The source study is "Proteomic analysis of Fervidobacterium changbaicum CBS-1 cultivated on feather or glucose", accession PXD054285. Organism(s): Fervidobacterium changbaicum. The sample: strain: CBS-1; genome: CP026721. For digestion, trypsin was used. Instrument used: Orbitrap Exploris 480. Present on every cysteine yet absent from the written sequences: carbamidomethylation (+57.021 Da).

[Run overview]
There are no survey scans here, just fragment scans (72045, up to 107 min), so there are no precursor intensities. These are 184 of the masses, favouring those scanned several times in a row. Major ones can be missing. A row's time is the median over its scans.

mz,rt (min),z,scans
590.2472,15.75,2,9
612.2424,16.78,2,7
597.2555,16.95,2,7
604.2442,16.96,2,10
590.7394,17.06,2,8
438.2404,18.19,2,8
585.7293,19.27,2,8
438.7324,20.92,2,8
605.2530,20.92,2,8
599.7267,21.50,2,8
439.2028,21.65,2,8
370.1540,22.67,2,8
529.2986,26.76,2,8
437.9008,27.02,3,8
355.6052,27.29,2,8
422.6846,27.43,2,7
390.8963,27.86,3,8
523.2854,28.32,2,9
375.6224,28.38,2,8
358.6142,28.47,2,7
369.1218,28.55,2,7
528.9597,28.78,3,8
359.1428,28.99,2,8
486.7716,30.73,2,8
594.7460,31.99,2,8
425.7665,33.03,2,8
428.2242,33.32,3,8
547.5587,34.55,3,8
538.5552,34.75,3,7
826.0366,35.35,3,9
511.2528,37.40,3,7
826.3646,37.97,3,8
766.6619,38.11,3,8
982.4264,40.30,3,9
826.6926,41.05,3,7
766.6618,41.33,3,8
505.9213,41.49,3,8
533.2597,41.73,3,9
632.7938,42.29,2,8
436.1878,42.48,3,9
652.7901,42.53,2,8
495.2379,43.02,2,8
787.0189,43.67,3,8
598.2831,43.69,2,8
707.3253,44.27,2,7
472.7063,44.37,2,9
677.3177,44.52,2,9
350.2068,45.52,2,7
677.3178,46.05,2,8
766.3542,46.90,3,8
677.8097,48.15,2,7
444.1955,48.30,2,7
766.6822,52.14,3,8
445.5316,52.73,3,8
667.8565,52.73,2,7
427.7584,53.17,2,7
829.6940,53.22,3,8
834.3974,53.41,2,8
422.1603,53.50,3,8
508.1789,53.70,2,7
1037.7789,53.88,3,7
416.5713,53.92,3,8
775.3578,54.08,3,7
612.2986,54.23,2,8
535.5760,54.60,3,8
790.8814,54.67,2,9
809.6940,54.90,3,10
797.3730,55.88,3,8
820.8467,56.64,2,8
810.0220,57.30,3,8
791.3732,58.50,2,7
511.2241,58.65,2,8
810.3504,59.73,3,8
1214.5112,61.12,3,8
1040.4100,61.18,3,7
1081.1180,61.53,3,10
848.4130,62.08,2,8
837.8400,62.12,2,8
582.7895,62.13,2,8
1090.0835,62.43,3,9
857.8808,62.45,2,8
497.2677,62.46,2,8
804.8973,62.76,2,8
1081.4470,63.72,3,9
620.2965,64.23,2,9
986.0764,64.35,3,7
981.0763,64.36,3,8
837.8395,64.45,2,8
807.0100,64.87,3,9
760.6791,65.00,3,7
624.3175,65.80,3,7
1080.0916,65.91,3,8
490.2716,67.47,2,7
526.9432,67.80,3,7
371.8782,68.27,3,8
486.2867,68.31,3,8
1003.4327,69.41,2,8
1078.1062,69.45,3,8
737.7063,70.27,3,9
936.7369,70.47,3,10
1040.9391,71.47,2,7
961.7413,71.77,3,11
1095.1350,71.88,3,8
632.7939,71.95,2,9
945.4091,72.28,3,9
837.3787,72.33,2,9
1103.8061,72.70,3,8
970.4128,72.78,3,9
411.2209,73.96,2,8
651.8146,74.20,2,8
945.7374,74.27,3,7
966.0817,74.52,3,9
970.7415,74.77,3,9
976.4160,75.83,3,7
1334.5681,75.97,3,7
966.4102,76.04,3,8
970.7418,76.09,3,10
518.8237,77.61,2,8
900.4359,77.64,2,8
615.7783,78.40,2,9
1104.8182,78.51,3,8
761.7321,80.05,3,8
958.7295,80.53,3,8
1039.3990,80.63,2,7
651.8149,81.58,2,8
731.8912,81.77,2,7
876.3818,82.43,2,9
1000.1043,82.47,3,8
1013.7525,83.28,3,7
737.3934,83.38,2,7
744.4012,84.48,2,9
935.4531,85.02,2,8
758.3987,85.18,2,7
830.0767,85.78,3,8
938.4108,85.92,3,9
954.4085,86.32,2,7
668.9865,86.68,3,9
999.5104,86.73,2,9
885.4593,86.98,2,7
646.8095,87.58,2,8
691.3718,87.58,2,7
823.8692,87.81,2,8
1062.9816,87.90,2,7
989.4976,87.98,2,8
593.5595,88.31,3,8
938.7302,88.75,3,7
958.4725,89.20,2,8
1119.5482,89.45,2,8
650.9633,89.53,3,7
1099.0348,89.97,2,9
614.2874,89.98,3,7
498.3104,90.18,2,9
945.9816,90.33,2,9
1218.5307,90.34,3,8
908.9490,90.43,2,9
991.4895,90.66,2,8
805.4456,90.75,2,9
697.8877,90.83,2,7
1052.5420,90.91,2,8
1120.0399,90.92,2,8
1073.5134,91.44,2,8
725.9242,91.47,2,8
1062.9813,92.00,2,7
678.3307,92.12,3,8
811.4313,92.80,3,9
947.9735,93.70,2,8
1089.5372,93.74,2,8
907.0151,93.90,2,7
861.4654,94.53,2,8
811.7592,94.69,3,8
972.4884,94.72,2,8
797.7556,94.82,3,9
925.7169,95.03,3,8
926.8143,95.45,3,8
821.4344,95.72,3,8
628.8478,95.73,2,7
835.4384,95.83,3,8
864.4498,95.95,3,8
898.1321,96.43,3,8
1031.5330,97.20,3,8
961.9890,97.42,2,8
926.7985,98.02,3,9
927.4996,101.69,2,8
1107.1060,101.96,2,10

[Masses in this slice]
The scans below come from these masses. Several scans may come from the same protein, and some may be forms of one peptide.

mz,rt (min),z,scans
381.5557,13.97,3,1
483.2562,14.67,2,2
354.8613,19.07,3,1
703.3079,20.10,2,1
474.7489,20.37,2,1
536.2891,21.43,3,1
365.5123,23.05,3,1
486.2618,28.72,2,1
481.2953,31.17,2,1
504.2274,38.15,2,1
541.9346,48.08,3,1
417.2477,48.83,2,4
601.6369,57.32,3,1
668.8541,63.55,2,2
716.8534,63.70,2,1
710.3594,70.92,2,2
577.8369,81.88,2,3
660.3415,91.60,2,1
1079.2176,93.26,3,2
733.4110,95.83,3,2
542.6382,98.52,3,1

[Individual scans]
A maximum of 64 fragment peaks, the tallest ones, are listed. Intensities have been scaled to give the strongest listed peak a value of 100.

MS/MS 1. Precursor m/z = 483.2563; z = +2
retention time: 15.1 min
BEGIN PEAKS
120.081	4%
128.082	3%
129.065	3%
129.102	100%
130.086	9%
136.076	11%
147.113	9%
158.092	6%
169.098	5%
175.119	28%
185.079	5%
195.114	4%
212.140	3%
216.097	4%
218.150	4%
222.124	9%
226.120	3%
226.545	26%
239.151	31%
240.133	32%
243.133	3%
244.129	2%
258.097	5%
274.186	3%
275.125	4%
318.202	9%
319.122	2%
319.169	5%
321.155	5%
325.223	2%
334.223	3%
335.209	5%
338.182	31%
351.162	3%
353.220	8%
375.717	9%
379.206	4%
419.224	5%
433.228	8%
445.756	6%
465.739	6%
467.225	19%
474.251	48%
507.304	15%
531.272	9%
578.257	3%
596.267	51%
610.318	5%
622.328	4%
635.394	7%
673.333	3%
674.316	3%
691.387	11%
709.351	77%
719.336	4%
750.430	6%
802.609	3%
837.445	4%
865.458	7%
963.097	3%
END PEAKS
Peptide call: QKIEEYR, high
From: Methylmalonyl-CoA carboxyltransferase (CBS1_05640, A0AAE5XBQ1)
Matched peaks:
  136.076 imm(Y)
  158.092 y1-NH3
  175.119 y1
  239.151 b2-H2O
  240.133 b2-NH3
  243.133 int. IE
  321.155 y2-NH3
  338.182 y2
  353.220 b3-NH3
  419.224 y6²⁺
  467.225 y3
  474.251 p-H2O²⁺
  578.257 y4-H2O
  596.267 y4
  610.318 b5-H2O
  709.351 y5
  837.445 y6

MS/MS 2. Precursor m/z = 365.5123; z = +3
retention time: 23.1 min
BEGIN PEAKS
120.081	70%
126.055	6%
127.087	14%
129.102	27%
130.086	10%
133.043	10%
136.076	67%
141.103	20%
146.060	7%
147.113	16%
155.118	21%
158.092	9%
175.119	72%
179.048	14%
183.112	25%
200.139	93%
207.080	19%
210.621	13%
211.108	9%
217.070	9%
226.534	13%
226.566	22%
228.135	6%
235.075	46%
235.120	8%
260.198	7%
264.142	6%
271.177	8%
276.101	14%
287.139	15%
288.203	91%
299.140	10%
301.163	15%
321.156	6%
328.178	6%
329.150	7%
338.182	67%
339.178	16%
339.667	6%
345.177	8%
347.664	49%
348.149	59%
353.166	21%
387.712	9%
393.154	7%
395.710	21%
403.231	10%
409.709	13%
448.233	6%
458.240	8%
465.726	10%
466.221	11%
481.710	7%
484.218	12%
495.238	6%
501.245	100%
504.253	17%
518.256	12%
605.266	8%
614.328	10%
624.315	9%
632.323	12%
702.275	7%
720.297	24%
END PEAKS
Peptide call: SGRFEDDIR, high
From: LuxR family transcriptional regulator (CBS1_07530, A0ABX5QSV3)
Matched peaks:
  120.081 imm(F)
  158.092 y1-NH3
  175.119 y1
  271.177 y2-NH3
  288.203 y2
  301.163 b3
  403.231 y3
  448.233 b4
  495.238 y8-H2O²⁺
  504.253 y8²⁺
  518.256 y4

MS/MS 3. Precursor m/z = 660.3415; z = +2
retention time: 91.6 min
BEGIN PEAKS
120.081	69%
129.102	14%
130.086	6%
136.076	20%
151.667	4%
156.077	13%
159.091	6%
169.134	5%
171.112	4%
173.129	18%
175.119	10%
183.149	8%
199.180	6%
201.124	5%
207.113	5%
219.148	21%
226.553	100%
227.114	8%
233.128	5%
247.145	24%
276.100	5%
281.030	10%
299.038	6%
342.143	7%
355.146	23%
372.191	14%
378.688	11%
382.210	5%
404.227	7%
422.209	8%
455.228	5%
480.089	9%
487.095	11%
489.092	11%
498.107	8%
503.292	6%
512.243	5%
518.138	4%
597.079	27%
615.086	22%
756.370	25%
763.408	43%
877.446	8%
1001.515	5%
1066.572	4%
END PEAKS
Peptide call: (-17.03)-QLFANPYVAASR, high
From: Methylmalonyl-CoA carboxyltransferase (CBS1_05640, A0AAE5XBQ1)
Matched peaks:
  120.081 imm(F)
  136.076 imm(Y)
  175.119 y1
  207.113 b2-H2O
  372.191 b3
  382.210 y7²⁺
  404.227 y4
  503.292 y5
  763.408 y7
  877.446 y8

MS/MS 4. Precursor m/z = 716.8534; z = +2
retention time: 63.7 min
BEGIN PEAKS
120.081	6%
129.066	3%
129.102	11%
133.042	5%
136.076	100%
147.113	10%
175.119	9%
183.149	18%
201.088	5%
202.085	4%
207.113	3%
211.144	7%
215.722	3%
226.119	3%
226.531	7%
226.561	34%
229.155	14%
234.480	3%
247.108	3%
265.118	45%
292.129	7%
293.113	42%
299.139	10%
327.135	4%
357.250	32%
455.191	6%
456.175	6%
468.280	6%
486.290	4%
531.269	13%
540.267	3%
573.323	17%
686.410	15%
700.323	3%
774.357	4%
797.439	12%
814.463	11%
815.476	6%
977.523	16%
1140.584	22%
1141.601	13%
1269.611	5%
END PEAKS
Peptide call: YEYYQISEPLK, high
From: LuxR family transcriptional regulator (CBS1_07530, A0ABX5QSV3)
Matched peaks:
  129.102 y1-H2O
  136.076 imm(Y)
  147.113 y1
  183.149 int. PL-CO
  211.144 int. PL
  265.118 a2
  292.129 int. YQ
  293.113 b2
  299.139 int. YY-CO
  327.135 int. YY
  357.250 y3
  455.191 int. YYQ
  456.175 b3
  468.280 y4-H2O
  486.290 y4
  573.323 y5
  686.410 y6
  797.439 y7-NH3
  814.463 y7
  977.523 y8
  1140.584 y9
  1269.611 y10

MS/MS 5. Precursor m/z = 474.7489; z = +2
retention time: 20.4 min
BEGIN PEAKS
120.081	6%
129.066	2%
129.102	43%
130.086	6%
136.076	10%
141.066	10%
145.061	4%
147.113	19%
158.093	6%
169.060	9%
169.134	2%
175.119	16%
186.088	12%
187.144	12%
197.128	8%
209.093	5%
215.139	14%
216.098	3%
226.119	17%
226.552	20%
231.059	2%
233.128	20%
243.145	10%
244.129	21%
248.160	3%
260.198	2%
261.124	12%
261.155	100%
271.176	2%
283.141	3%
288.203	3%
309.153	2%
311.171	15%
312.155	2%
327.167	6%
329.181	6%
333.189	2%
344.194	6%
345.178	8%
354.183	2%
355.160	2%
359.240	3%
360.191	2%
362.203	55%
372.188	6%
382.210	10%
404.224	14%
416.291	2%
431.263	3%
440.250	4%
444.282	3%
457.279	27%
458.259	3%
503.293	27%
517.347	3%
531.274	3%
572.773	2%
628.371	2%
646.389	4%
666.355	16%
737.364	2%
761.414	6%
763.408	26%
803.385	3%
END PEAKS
Against scan 3, the neutral mass is about 371.19 Da lighter. Recurring here: that scan's y1, y4, y5, y7 and y7²⁺.
Peptide call: ANPYVAASR, high
From: Methylmalonyl-CoA carboxyltransferase (CBS1_05640, A0AAE5XBQ1)
Matched peaks:
  136.076 imm(Y)
  158.093 a2
  169.060 b2-NH3
  175.119 y1
  186.088 b2
  243.145 y5-H2O²⁺
  283.141 b3
  329.181 int. VAAS
  333.189 y3
  360.191 int. PYV
  382.210 y7²⁺
  404.224 y4
  503.293 y5
  666.355 y6
  763.408 y7

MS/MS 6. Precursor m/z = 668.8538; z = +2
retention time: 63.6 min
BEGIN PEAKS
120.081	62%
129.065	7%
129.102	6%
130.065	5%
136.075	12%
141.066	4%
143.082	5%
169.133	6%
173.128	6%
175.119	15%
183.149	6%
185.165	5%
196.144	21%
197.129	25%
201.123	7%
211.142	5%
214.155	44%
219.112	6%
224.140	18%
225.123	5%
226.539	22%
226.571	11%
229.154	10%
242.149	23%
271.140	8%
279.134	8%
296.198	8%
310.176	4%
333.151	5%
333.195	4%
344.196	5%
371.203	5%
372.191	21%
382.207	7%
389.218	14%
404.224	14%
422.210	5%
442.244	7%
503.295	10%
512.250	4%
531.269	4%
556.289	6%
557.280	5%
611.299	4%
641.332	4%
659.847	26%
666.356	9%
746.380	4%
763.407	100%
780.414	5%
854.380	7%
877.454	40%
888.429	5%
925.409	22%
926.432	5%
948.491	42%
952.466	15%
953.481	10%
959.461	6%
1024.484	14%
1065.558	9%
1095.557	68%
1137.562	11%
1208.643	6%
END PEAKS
Against scan 3, the neutral mass is about 17.02 Da heavier. The peaks in common include that scan's y1, y4, y5, y7, y7²⁺ and y8. Moved by the same mass: scan 3's b3 to 389.218.
Peptide call: QLFANPYVAASR, high
From: Methylmalonyl-CoA carboxyltransferase (CBS1_05640, A0AAE5XBQ1)
Matched peaks:
  120.081 imm(F)
  136.075 imm(Y)
  143.082 int. AA
  175.119 y1
  214.155 a2
  219.112 int. FA
  224.140 b2-H2O
  225.123 b2-NH3
  242.149 b2
  371.203 b3-H2O
  372.191 b3-NH3
  382.207 y7²⁺
  389.218 b3
  404.224 y4
  442.244 b4-H2O
  503.295 y5
  556.289 b5-H2O
  659.847 p-H2O²⁺
  666.356 y6
  746.380 y7-NH3
  763.407 y7
  877.454 y8
  948.491 y9
  1095.557 y10
  1208.643 y11

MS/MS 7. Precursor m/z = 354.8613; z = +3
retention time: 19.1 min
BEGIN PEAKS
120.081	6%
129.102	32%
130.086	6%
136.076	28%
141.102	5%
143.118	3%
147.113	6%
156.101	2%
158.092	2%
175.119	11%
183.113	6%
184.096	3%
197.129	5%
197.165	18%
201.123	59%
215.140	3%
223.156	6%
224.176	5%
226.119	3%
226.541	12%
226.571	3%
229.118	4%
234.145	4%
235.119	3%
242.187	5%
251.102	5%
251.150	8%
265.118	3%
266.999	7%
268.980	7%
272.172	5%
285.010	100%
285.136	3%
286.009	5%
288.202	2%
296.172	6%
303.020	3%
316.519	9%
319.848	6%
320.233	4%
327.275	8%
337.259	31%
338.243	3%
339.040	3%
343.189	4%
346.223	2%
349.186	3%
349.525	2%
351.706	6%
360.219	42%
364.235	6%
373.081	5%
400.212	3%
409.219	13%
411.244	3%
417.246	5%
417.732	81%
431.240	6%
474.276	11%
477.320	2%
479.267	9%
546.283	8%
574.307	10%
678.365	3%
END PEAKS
Peptide call: DLDKYRPR, high
From: LuxR family transcriptional regulator (CBS1_07530, A0ABX5QSV3)
Matched peaks:
  136.076 imm(Y)
  158.092 y1-NH3
  175.119 y1
  201.123 a2
  229.118 b2
  272.172 y2
  296.172 y4²⁺
  316.519 y7³⁺
  349.186 p-NH3³⁺
  351.706 y5-NH3²⁺
  360.219 y5²⁺
  409.219 y6-NH3²⁺
  411.244 y3-NH3
  417.732 y6²⁺
  474.276 y7²⁺
  574.307 y4-NH3

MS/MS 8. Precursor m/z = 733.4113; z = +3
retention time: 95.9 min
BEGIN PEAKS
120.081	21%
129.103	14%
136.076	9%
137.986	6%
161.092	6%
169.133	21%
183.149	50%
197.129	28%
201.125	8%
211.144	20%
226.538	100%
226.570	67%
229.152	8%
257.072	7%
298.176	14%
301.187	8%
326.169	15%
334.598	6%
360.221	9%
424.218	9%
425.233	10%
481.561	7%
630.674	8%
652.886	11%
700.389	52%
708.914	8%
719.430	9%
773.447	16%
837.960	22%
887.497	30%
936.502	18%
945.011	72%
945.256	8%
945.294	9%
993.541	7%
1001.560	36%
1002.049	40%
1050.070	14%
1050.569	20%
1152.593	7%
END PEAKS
Peptide call: VPIDVEEILKDLDKYRPR, fairly high
From: LuxR family transcriptional regulator (CBS1_07530, A0ABX5QSV3)
Matched peaks:
  136.076 imm(Y)
  169.133 a2
  197.129 b2
  326.169 int. PID
  360.221 y5²⁺
  425.233 b4
  700.389 y17³⁺
  708.914 y11²⁺
  719.430 y5
  773.447 y12²⁺
  837.960 y13²⁺
  887.497 y14²⁺
  936.502 y15-NH3²⁺
  945.011 y15²⁺
  1001.560 y16²⁺
  1050.070 y17²⁺
  1050.569 y17²⁺ 13C

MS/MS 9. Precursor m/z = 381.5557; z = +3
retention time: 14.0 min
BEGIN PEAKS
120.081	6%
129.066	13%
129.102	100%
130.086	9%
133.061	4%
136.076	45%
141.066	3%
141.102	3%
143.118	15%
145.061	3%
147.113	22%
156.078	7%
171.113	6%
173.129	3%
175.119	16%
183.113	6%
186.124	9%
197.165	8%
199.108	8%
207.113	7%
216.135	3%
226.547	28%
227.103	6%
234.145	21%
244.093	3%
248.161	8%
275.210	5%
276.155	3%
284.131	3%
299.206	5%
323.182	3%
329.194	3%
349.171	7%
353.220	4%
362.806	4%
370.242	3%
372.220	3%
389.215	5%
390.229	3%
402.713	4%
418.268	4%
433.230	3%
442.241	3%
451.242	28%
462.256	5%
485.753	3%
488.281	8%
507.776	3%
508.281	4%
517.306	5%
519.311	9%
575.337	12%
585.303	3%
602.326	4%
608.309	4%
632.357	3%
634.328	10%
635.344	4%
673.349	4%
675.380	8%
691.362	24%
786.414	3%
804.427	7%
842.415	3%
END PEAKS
Peptide call: KLPEGTKVDR, fairly high
From: LuxR family transcriptional regulator (CBS1_07530, A0ABX5QSV3)
Matched peaks:
  175.119 y1
  389.215 y3
  402.713 y7²⁺
  442.241 y8-H2O²⁺
  451.242 y8²⁺
  507.776 y9²⁺
  508.281 b5-NH3
  517.306 y4
  675.380 y6
  786.414 y7-H2O
  804.427 y7

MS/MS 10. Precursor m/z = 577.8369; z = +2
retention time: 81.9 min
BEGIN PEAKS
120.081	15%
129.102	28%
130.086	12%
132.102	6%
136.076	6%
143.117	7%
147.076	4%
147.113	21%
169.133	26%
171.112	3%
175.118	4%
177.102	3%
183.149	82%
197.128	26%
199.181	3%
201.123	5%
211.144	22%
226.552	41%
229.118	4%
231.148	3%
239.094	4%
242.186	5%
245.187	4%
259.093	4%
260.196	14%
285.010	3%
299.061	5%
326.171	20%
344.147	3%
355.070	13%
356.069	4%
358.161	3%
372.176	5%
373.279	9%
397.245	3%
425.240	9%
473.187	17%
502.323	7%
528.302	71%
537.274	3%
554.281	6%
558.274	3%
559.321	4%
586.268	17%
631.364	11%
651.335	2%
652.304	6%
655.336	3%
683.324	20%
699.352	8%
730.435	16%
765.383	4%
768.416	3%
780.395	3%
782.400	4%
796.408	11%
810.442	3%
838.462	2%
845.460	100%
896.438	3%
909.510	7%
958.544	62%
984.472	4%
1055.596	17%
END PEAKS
Against scan 8, this peptide measures about 1043.55 Da lighter. Shared peaks include scan 8's b2 and b4. Shifted by that mass, divided by the ion's charge: scan 8's y17²⁺ to 528.302 (y9²⁺ here).
Peptide call: VPIDVEEILK, high
From: LuxR family transcriptional regulator (CBS1_07530, A0ABX5QSV3)
Matched peaks:
  129.102 y1-H2O
  130.086 y1-NH3
  147.113 y1
  169.133 a2
  183.149 int. PI-CO
  197.128 b2
  201.123 int. ID-CO
  211.144 int. PI
  229.118 int. ID
  242.186 y2-H2O
  259.093 int. EE
  260.196 y2
  326.171 int. PID
  344.147 int. DVE
  358.161 int. VEE
  372.176 int. EEI
  373.279 y3
  397.245 a4
  425.240 b4
  473.187 int. DVEE
  502.323 y4
  528.302 y9²⁺
  554.281 int. PIDVE
  631.364 y5
  683.324 int. PIDVEE
  730.435 y6
  782.400 b7
  845.460 y7
  958.544 y8
  1055.596 y9

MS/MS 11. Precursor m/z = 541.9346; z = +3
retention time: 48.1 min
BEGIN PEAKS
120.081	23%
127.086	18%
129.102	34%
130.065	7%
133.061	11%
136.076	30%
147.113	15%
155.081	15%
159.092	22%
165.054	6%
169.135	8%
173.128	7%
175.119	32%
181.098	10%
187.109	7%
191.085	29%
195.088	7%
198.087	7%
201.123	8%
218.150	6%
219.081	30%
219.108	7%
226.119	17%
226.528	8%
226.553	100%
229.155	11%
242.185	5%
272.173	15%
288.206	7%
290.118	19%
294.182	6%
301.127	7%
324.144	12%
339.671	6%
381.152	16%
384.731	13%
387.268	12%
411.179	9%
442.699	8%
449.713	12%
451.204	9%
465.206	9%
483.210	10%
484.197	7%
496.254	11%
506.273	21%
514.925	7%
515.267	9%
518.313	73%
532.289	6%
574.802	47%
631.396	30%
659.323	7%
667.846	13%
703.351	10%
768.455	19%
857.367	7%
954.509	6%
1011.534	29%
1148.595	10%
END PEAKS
Peptide call: M(+15.99)AAWHGADHIMVIR, high
From: LuxR family transcriptional regulator (CBS1_07530, A0ABX5QSV3)
Matched peaks:
  155.081 b2-CH4SO
  159.092 imm(W)
  175.119 y1
  191.085 a2
  195.088 int. HG
  219.081 b2
  226.119 b3-CH4SO
  288.206 y2
  290.118 b3
  324.144 int. WH
  381.152 int. HGAD
  384.731 y6²⁺
  387.268 y3
  506.273 y9²⁺
  518.313 y4
  574.802 y10²⁺
  631.396 y5
  659.323 y11-NH3²⁺
  667.846 y11²⁺
  703.351 y12²⁺
  768.455 y6
  954.509 y8
  1011.534 y9
  1148.595 y10

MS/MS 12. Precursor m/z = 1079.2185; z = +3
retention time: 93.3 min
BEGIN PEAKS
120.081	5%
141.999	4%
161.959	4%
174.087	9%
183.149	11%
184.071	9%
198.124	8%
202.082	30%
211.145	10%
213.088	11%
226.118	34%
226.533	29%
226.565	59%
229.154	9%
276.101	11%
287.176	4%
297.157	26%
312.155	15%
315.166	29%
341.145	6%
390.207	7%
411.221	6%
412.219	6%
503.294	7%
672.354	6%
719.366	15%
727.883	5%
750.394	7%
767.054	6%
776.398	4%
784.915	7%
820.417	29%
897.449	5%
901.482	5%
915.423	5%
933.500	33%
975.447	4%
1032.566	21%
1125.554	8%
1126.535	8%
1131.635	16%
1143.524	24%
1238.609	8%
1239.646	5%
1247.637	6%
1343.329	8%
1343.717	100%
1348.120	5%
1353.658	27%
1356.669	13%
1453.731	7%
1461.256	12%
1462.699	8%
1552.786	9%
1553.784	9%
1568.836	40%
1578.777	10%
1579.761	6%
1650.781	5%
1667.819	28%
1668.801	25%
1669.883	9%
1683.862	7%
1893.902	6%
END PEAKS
Peptide call: NSIPLPAAHYFNNIDPQPDVVITSEIASGR, fairly high
From: LuxR family transcriptional regulator (CBS1_07530, A0ABX5QSV3)
Matched peaks:
  120.081 imm(F)
  174.087 a2
  183.149 int. IP-CO
  184.071 b2-H2O
  198.124 int. PQ-CO
  202.082 b2
  211.145 int. IP
  213.088 int. DP
  226.118 int. PQ
  297.157 b3-H2O
  312.155 int. PDV
  315.166 b3
  341.145 int. DPQ
  390.207 y4
  411.221 int. PDVV
  412.219 b4
  503.294 y5
  672.354 y13²⁺
  719.366 y7
  727.883 y14-NH3²⁺
  776.398 y15-NH3²⁺
  784.915 y15²⁺
  820.417 y8
  901.482 b9
  933.500 y9
  1032.566 y10
  1131.635 y11
  1343.717 y13
  1461.256 y27²⁺
  1552.786 b14
  1553.784 b14 13C
  1568.836 y15
  1650.781 b15-NH3
  1667.819 b15
  1683.862 y16

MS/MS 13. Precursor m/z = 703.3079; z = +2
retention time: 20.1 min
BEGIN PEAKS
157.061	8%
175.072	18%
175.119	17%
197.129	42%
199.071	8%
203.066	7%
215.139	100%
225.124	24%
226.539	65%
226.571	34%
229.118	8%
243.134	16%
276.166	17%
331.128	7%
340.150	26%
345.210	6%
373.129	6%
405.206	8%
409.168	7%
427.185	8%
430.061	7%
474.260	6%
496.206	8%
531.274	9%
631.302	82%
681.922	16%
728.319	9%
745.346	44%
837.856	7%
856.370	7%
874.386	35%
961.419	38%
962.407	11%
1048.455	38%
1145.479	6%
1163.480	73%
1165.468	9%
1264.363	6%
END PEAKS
Peptide call: EIDSSENPEETR, high
From: Methylmalonyl-CoA carboxyltransferase (CBS1_05640, A0AAE5XBQ1)
Matched peaks:
  157.061 int. SS-H2O
  175.072 int. SS
  175.119 y1
  203.066 int. DS
  215.139 a2
  225.124 b2-H2O
  229.118 int. ID
  243.134 b2
  276.166 y2
  340.150 b3-H2O
  405.206 y3
  427.185 b4-H2O
  631.302 y5
  728.319 y6-NH3
  745.346 y6
  856.370 y7-H2O
  874.386 y7
  961.419 y8
  1048.455 y9
  1145.479 y10-H2O
  1163.480 y10

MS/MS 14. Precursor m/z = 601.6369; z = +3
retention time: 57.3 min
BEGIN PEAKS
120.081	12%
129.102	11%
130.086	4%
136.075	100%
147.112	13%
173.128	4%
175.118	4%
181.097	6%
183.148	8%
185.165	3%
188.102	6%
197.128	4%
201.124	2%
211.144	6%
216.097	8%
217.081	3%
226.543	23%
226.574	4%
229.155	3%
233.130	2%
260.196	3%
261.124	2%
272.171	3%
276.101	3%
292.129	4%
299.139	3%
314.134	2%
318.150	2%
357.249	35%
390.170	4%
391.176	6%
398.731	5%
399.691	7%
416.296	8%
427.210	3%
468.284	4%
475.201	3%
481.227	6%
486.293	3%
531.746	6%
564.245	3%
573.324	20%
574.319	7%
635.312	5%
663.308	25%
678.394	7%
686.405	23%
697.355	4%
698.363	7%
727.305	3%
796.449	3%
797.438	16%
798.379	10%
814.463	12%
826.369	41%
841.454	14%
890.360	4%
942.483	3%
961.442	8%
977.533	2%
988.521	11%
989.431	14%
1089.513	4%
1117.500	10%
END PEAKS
Against scan 4, this peptide measures about 370.20 Da heavier. Recurring here: scan 4's y1, y3, y4, y5, y6, y7 and y8. Moved by the same mass: that scan's b2 to 663.308 (b5 here), b3 to 826.369 (b6 here).
Peptide call: VDRYEYYQISEPLK, high
From: LuxR family transcriptional regulator (CBS1_07530, A0ABX5QSV3)
Matched peaks:
  129.102 y1-H2O
  130.086 y1-NH3
  136.075 imm(Y)
  147.112 y1
  173.128 int. IS-CO
  183.148 int. PL-CO
  201.124 int. IS
  211.144 int. PL
  217.081 int. SE
  260.196 y2
  292.129 int. YQ
  314.134 int. SEP
  357.249 y3
  398.731 y7-H2O²⁺
  468.284 y4-H2O
  486.293 y4
  573.324 y5
  635.312 y10²⁺
  663.308 b5
  686.405 y6
  796.449 y7-H2O
  797.438 y7-NH3
  798.379 a6
  814.463 y7
  826.369 b6
  961.442 a7
  977.533 y8
  989.431 b7
  1117.500 b8

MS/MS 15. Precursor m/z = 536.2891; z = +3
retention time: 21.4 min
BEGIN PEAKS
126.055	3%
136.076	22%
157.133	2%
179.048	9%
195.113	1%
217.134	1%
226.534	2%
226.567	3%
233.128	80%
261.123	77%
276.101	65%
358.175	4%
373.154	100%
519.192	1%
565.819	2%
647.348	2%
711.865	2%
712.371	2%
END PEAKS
Peptide call: ALEYSATKVESRPR, low
From: Methylmalonyl-CoA carboxyltransferase (CBS1_05640, A0AAE5XBQ1), if the peptide is right
Matched peaks:
  136.076 imm(Y)
  157.133 a2
  565.819 y10²⁺
  647.348 y11²⁺
  711.865 y12²⁺
  712.371 y12²⁺ 13C

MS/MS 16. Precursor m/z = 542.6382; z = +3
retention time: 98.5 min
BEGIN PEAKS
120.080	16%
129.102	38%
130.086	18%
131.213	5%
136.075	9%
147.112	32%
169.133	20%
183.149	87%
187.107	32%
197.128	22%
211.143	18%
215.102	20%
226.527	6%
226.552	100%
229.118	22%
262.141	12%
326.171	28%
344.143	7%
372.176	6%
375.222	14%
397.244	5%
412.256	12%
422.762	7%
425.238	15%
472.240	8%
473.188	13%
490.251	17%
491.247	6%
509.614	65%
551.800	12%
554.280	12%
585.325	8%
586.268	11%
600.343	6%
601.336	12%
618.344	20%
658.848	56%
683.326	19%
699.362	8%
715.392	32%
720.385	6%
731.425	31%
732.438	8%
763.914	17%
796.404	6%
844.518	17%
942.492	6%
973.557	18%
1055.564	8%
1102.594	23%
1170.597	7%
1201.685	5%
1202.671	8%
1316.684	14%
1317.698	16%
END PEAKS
Relative to scan 10, the neutral mass is about 471.23 Da heavier. Shared peaks include that scan's b2, b4 and y1. Shifted by that mass: scan 10's y2 to 731.425 (y6 here), y3 to 844.518 (y7 here), y4 to 973.557 (y8 here), y5 to 1102.594 (y9 here), y7 to 1316.684 (y11 here).
Peptide call: VPIDVEEILKDLDK, high
From: LuxR family transcriptional regulator (CBS1_07530, A0ABX5QSV3)
Matched peaks:
  129.102 y1-H2O
  130.086 y1-NH3
  147.112 y1
  169.133 a2
  183.149 int. PI-CO
  187.107 int. DV-CO
  197.128 b2
  211.143 int. PI
  215.102 int. DV
  229.118 int. ID
  262.141 y2
  326.171 int. PID
  344.143 int. DVE
  372.176 int. EEI
  375.222 y3
  397.244 a4
  422.762 y7²⁺
  425.238 b4
  472.240 y4-H2O
  473.188 int. DVEE
  490.251 y4
  509.614 y13³⁺
  551.800 y9²⁺
  554.280 int. PIDVE
  600.343 y5-H2O
  601.336 y10²⁺
  618.344 y5
  658.848 y11²⁺
  683.326 int. PIDVEE
  715.392 y12²⁺
  731.425 y6
  763.914 y13²⁺
  844.518 y7
  973.557 y8
  1102.594 y9
  1316.684 y11
  1317.698 y11 13C

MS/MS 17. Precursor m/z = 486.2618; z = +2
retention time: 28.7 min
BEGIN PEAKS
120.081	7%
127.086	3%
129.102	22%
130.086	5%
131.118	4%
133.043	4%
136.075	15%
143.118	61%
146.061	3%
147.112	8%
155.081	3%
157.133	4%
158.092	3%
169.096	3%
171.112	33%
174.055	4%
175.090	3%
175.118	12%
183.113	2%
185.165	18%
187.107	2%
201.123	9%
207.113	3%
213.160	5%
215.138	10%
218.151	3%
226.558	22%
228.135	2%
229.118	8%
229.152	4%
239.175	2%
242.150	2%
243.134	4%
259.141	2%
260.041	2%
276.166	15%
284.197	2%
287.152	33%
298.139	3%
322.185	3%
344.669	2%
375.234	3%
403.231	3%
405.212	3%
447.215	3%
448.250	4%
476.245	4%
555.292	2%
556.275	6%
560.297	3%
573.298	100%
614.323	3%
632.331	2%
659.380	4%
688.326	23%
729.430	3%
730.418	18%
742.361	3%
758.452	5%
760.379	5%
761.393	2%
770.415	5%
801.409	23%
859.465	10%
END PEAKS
Peptide call: AVIDPAETR, high
From: Methylmalonyl-CoA carboxyltransferase (CBS1_05640, A0AAE5XBQ1)
Matched peaks:
  143.118 a2
  158.092 y1-NH3
  169.096 int. PA
  171.112 b2
  175.118 y1
  185.165 int. VI-CO
  201.123 int. ID-CO
  213.160 int. VI
  229.118 int. ID
  259.141 y2-NH3
  276.166 y2
  284.197 b3
  287.152 y5²⁺
  298.139 int. PAE
  344.669 y6²⁺
  405.212 y3
  476.245 y4
  555.292 y5-H2O
  556.275 y5-NH3
  573.298 y5
  688.326 y6
  801.409 y7

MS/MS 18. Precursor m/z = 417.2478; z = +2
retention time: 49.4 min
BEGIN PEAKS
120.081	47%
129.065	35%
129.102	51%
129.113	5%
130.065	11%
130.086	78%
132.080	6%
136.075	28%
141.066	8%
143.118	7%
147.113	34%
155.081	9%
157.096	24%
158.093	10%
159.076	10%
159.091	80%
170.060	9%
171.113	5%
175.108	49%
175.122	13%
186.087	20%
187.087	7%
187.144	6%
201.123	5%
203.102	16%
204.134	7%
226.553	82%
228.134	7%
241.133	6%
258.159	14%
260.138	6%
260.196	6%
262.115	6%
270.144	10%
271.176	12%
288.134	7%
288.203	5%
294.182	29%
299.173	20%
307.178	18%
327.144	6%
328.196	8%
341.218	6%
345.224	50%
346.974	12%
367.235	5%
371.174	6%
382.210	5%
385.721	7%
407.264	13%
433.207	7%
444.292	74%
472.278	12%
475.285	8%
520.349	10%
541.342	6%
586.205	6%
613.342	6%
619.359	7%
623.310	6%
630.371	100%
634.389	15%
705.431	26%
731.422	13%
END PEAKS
Peptide call: GAANIIFK, high
From: Methylmalonyl-CoA carboxyltransferase (CBS1_05640, A0AAE5XBQ1)
Matched peaks:
  120.081 imm(F)
  129.065 b2
  129.102 y1-H2O
  130.086 y1-NH3
  147.113 y1
  294.182 y2
  299.173 int. ANI
  341.218 int. NII
  407.264 y3
  520.349 y4
  634.389 y5
  705.431 y6

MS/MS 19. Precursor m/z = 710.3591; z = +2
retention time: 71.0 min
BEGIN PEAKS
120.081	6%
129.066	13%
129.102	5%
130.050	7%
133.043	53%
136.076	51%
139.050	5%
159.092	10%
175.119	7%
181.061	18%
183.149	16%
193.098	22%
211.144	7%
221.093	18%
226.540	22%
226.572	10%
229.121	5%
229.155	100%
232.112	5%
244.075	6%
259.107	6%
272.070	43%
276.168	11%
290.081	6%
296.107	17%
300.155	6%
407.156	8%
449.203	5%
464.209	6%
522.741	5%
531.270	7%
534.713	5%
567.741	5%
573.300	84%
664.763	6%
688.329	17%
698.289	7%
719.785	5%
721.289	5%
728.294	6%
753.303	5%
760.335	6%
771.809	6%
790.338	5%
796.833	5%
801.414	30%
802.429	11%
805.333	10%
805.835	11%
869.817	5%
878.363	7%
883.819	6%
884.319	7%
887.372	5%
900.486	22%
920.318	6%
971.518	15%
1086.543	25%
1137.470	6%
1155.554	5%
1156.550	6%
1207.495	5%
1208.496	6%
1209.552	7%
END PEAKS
Compared with scan 17, this peptide measures about 448.19 Da heavier. Recurring here: scan 17's y1, y2, y5, y6 and y7.
Peptide call: GYIDAVIDPAETR, high
From: Methylmalonyl-CoA carboxyltransferase (CBS1_05640, A0AAE5XBQ1)
Matched peaks:
  136.076 imm(Y)
  175.119 y1
  193.098 a2
  221.093 b2
  276.168 y2
  300.155 int. IDA
  449.203 b4
  573.300 y5
  688.329 y6
  801.414 y7
  900.486 y8
  971.518 y9
  1086.543 y10

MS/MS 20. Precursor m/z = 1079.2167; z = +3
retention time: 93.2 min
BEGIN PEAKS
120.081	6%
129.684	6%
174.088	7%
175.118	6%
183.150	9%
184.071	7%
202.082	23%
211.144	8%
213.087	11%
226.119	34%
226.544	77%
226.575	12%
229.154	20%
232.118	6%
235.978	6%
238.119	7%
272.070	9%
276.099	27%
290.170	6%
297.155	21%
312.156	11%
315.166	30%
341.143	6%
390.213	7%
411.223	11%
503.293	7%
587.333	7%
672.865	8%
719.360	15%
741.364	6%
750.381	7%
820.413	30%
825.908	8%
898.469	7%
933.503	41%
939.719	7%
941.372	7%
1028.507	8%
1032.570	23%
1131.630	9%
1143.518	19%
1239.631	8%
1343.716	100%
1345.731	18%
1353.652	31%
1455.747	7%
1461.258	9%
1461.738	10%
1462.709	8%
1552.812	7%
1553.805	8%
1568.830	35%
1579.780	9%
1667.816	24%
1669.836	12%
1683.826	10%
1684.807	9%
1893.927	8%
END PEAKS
Same precursor as scan 12 and at about the same time. The peaks in common include that scan's y8, y9, y10, y11, y13, y15, y16 and y27²⁺.
Peptide call: NSIPLPAAHYFNNIDPQPDVVITSEIASGR, fairly high
From: LuxR family transcriptional regulator (CBS1_07530, A0ABX5QSV3)
Matched peaks:
  120.081 imm(F)
  174.088 a2
  175.118 y1
  183.150 int. IP-CO
  184.071 b2-H2O
  202.082 b2
  211.144 int. IP
  213.087 int. DP
  226.119 int. PQ
  297.155 b3-H2O
  312.156 int. PDV
  315.166 b3
  341.143 int. DPQ
  390.213 y4
  411.223 int. PDVV
  503.293 y5
  587.333 int. PLPAAH
  719.360 y7
  820.413 y8
  825.908 b15-NH3²⁺
  933.503 y9
  1032.570 y10
  1131.630 y11
  1343.716 y13
  1461.258 y27²⁺
  1552.812 b14
  1553.805 b14 13C
  1568.830 y15
  1667.816 b15
  1683.826 y16
  1893.927 y18-NH3

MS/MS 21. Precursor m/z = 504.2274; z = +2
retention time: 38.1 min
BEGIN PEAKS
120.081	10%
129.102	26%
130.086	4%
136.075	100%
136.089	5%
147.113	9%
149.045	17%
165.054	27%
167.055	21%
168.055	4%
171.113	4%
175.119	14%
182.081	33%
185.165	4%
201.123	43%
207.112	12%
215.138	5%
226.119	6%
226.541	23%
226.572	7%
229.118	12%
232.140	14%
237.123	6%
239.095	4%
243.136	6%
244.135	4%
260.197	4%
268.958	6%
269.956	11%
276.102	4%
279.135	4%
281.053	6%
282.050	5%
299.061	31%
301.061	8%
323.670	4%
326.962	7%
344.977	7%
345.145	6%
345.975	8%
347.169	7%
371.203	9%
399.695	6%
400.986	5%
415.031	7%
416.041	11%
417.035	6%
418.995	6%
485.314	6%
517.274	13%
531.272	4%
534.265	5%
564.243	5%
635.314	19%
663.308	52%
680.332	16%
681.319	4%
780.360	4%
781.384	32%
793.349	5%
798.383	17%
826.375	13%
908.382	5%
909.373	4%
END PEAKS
Against scan 14, the neutral mass is about 795.45 Da lighter. Shared peaks include scan 14's b5 and b6. Moved by the same mass: scan 14's y8 to 182.081 (y1 here).
Peptide call: VDRYEYY, high
From: LuxR family transcriptional regulator (CBS1_07530, A0ABX5QSV3)
Matched peaks:
  136.075 imm(Y)
  182.081 y1
  345.145 y2
  371.203 b3
  534.265 b4
  564.243 int. DRYE
  635.314 a5
  663.308 b5
  793.349 y5
  826.375 b6
  908.382 y6

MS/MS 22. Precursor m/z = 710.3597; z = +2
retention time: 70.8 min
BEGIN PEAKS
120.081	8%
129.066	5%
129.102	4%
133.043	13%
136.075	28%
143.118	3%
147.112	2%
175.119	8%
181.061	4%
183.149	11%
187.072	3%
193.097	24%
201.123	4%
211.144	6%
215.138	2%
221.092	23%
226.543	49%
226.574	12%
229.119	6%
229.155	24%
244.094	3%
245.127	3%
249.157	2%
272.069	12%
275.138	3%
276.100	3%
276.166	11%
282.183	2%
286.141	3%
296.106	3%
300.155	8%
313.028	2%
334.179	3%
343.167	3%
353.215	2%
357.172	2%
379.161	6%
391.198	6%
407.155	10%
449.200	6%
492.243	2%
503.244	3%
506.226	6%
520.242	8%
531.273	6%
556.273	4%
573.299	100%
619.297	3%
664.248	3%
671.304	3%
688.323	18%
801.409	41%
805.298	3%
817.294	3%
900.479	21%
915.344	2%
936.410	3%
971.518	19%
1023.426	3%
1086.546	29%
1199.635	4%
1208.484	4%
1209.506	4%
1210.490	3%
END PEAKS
The same precursor as scan 19 and at about the same time. Shared peaks include that scan's y1, y2, y5, y6, y7, y8, y9 and y10.
Peptide call: GYIDAVIDPAETR, high
From: Methylmalonyl-CoA carboxyltransferase (CBS1_05640, A0AAE5XBQ1)
Matched peaks:
  136.075 imm(Y)
  175.119 y1
  187.072 int. DA
  193.097 a2
  201.123 int. ID-CO
  221.092 b2
  229.119 int. ID
  276.166 y2
  286.141 int. DAV
  300.155 int. IDA
  334.179 b3
  449.200 b4
  492.243 a5
  520.242 b5
  556.273 y5-NH3
  573.299 y5
  619.297 b6
  671.304 y6-NH3
  688.323 y6
  801.409 y7
  900.479 y8
  971.518 y9
  1086.546 y10
  1199.635 y11

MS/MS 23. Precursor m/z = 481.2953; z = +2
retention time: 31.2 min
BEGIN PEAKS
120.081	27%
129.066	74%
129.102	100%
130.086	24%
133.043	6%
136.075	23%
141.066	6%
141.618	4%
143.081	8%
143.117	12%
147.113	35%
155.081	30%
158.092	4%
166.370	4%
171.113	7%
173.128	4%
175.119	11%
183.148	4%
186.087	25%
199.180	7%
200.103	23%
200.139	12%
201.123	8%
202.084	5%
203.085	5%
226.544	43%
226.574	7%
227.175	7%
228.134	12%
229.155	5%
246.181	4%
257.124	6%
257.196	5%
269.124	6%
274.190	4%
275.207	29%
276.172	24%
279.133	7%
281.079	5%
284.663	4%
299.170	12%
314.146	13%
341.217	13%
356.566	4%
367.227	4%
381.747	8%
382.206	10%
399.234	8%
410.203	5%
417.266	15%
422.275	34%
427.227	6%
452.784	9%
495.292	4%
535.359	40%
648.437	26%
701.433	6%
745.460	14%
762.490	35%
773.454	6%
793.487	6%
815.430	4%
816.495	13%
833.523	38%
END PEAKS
Relative to scan 18, this peptide measures about 128.10 Da heavier. The peaks in common include that scan's b2 and y1. Shifted by that mass: that scan's y2 to 422.275 (y3 here), y3 to 535.359 (y4 here), y4 to 648.437 (y5 here), y5 to 762.490 (y6 here), y6 to 833.523 (y7 here).
Peptide call: GAANIIFKK, high
From: Methylmalonyl-CoA carboxyltransferase (CBS1_05640, A0AAE5XBQ1)
Matched peaks:
  120.081 imm(F)
  129.066 b2
  129.102 y1-H2O
  130.086 y1-NH3
  143.081 int. AA
  147.113 y1
  158.092 int. AN-CO
  186.087 int. AN
  199.180 int. II-CO
  200.103 b3
  200.139 int. NI-CO
  227.175 int. II
  228.134 int. NI
  257.124 int. AAN
  257.196 y2-H2O
  275.207 y2
  276.172 int. FK
  299.170 int. ANI
  314.146 b4
  341.217 int. NII
  381.747 y6²⁺
  399.234 b8-H2O²⁺
  410.203 b5-NH3
  417.266 y7²⁺
  422.275 y3
  427.227 b5
  452.784 y8²⁺
  535.359 y4
  648.437 y5
  745.460 y6-NH3
  762.490 y6
  816.495 y7-NH3
  833.523 y7

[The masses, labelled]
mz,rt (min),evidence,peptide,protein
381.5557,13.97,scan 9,KLPEGTKVDR,LuxR family transcriptional regulator (A0ABX5QSV3)
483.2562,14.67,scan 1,QKIEEYR,Methylmalonyl-CoA carboxyltransferase (A0AAE5XBQ1)
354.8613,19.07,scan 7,DLDKYRPR,LuxR family transcriptional regulator (A0ABX5QSV3)
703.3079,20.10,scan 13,EIDSSENPEETR,Methylmalonyl-CoA carboxyltransferase (A0AAE5XBQ1)
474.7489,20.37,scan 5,ANPYVAASR,Methylmalonyl-CoA carboxyltransferase (A0AAE5XBQ1)
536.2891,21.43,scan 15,ALEYSATKVESRPR (uncertain),"Methylmalonyl-CoA carboxyltransferase (A0AAE5XBQ1), if the peptide is right"
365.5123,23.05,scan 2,SGRFEDDIR,LuxR family transcriptional regulator (A0ABX5QSV3)
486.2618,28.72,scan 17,AVIDPAETR,Methylmalonyl-CoA carboxyltransferase (A0AAE5XBQ1)
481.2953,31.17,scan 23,GAANIIFKK,Methylmalonyl-CoA carboxyltransferase (A0AAE5XBQ1)
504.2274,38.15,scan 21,VDRYEYY,LuxR family transcriptional regulator (A0ABX5QSV3)
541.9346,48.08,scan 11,M(+15.99)AAWHGADHIMVIR,LuxR family transcriptional regulator (A0ABX5QSV3)
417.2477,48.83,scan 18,GAANIIFK,Methylmalonyl-CoA carboxyltransferase (A0AAE5XBQ1)
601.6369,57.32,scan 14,VDRYEYYQISEPLK,LuxR family transcriptional regulator (A0ABX5QSV3)
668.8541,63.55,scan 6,QLFANPYVAASR,Methylmalonyl-CoA carboxyltransferase (A0AAE5XBQ1)
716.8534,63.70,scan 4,YEYYQISEPLK,LuxR family transcriptional regulator (A0ABX5QSV3)
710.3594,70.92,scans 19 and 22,GYIDAVIDPAETR,Methylmalonyl-CoA carboxyltransferase (A0AAE5XBQ1)
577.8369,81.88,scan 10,VPIDVEEILK,LuxR family transcriptional regulator (A0ABX5QSV3)
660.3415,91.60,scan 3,(-17.03)-QLFANPYVAASR,Methylmalonyl-CoA carboxyltransferase (A0AAE5XBQ1)
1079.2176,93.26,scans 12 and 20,NSIPLPAAHYFNNIDPQPDVVITSEIASGR,LuxR family transcriptional regulator (A0ABX5QSV3)
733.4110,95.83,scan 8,VPIDVEEILKDLDKYRPR,LuxR family transcriptional regulator (A0ABX5QSV3)
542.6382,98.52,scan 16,VPIDVEEILKDLDK,LuxR family transcriptional regulator (A0ABX5QSV3)

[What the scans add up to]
- Scans 1, 3, 5, 6, 13, 17, 18, 19, 22 and 23: 8 peptides of Methylmalonyl-CoA carboxyltransferase (CBS1_05640, A0AAE5XBQ1). These scans cover residues 434-454 and 456-487 of its 514 residues. Scan 15 may belong here too.
- Scans 2, 4, 7, 8, 9, 10, 11, 12, 14, 16, 20 and 21: 11 peptides of LuxR family transcriptional regulator (CBS1_07530, A0ABX5QSV3). These scans cover residues 8-25, 34-90 and 94-107 of its 732 residues.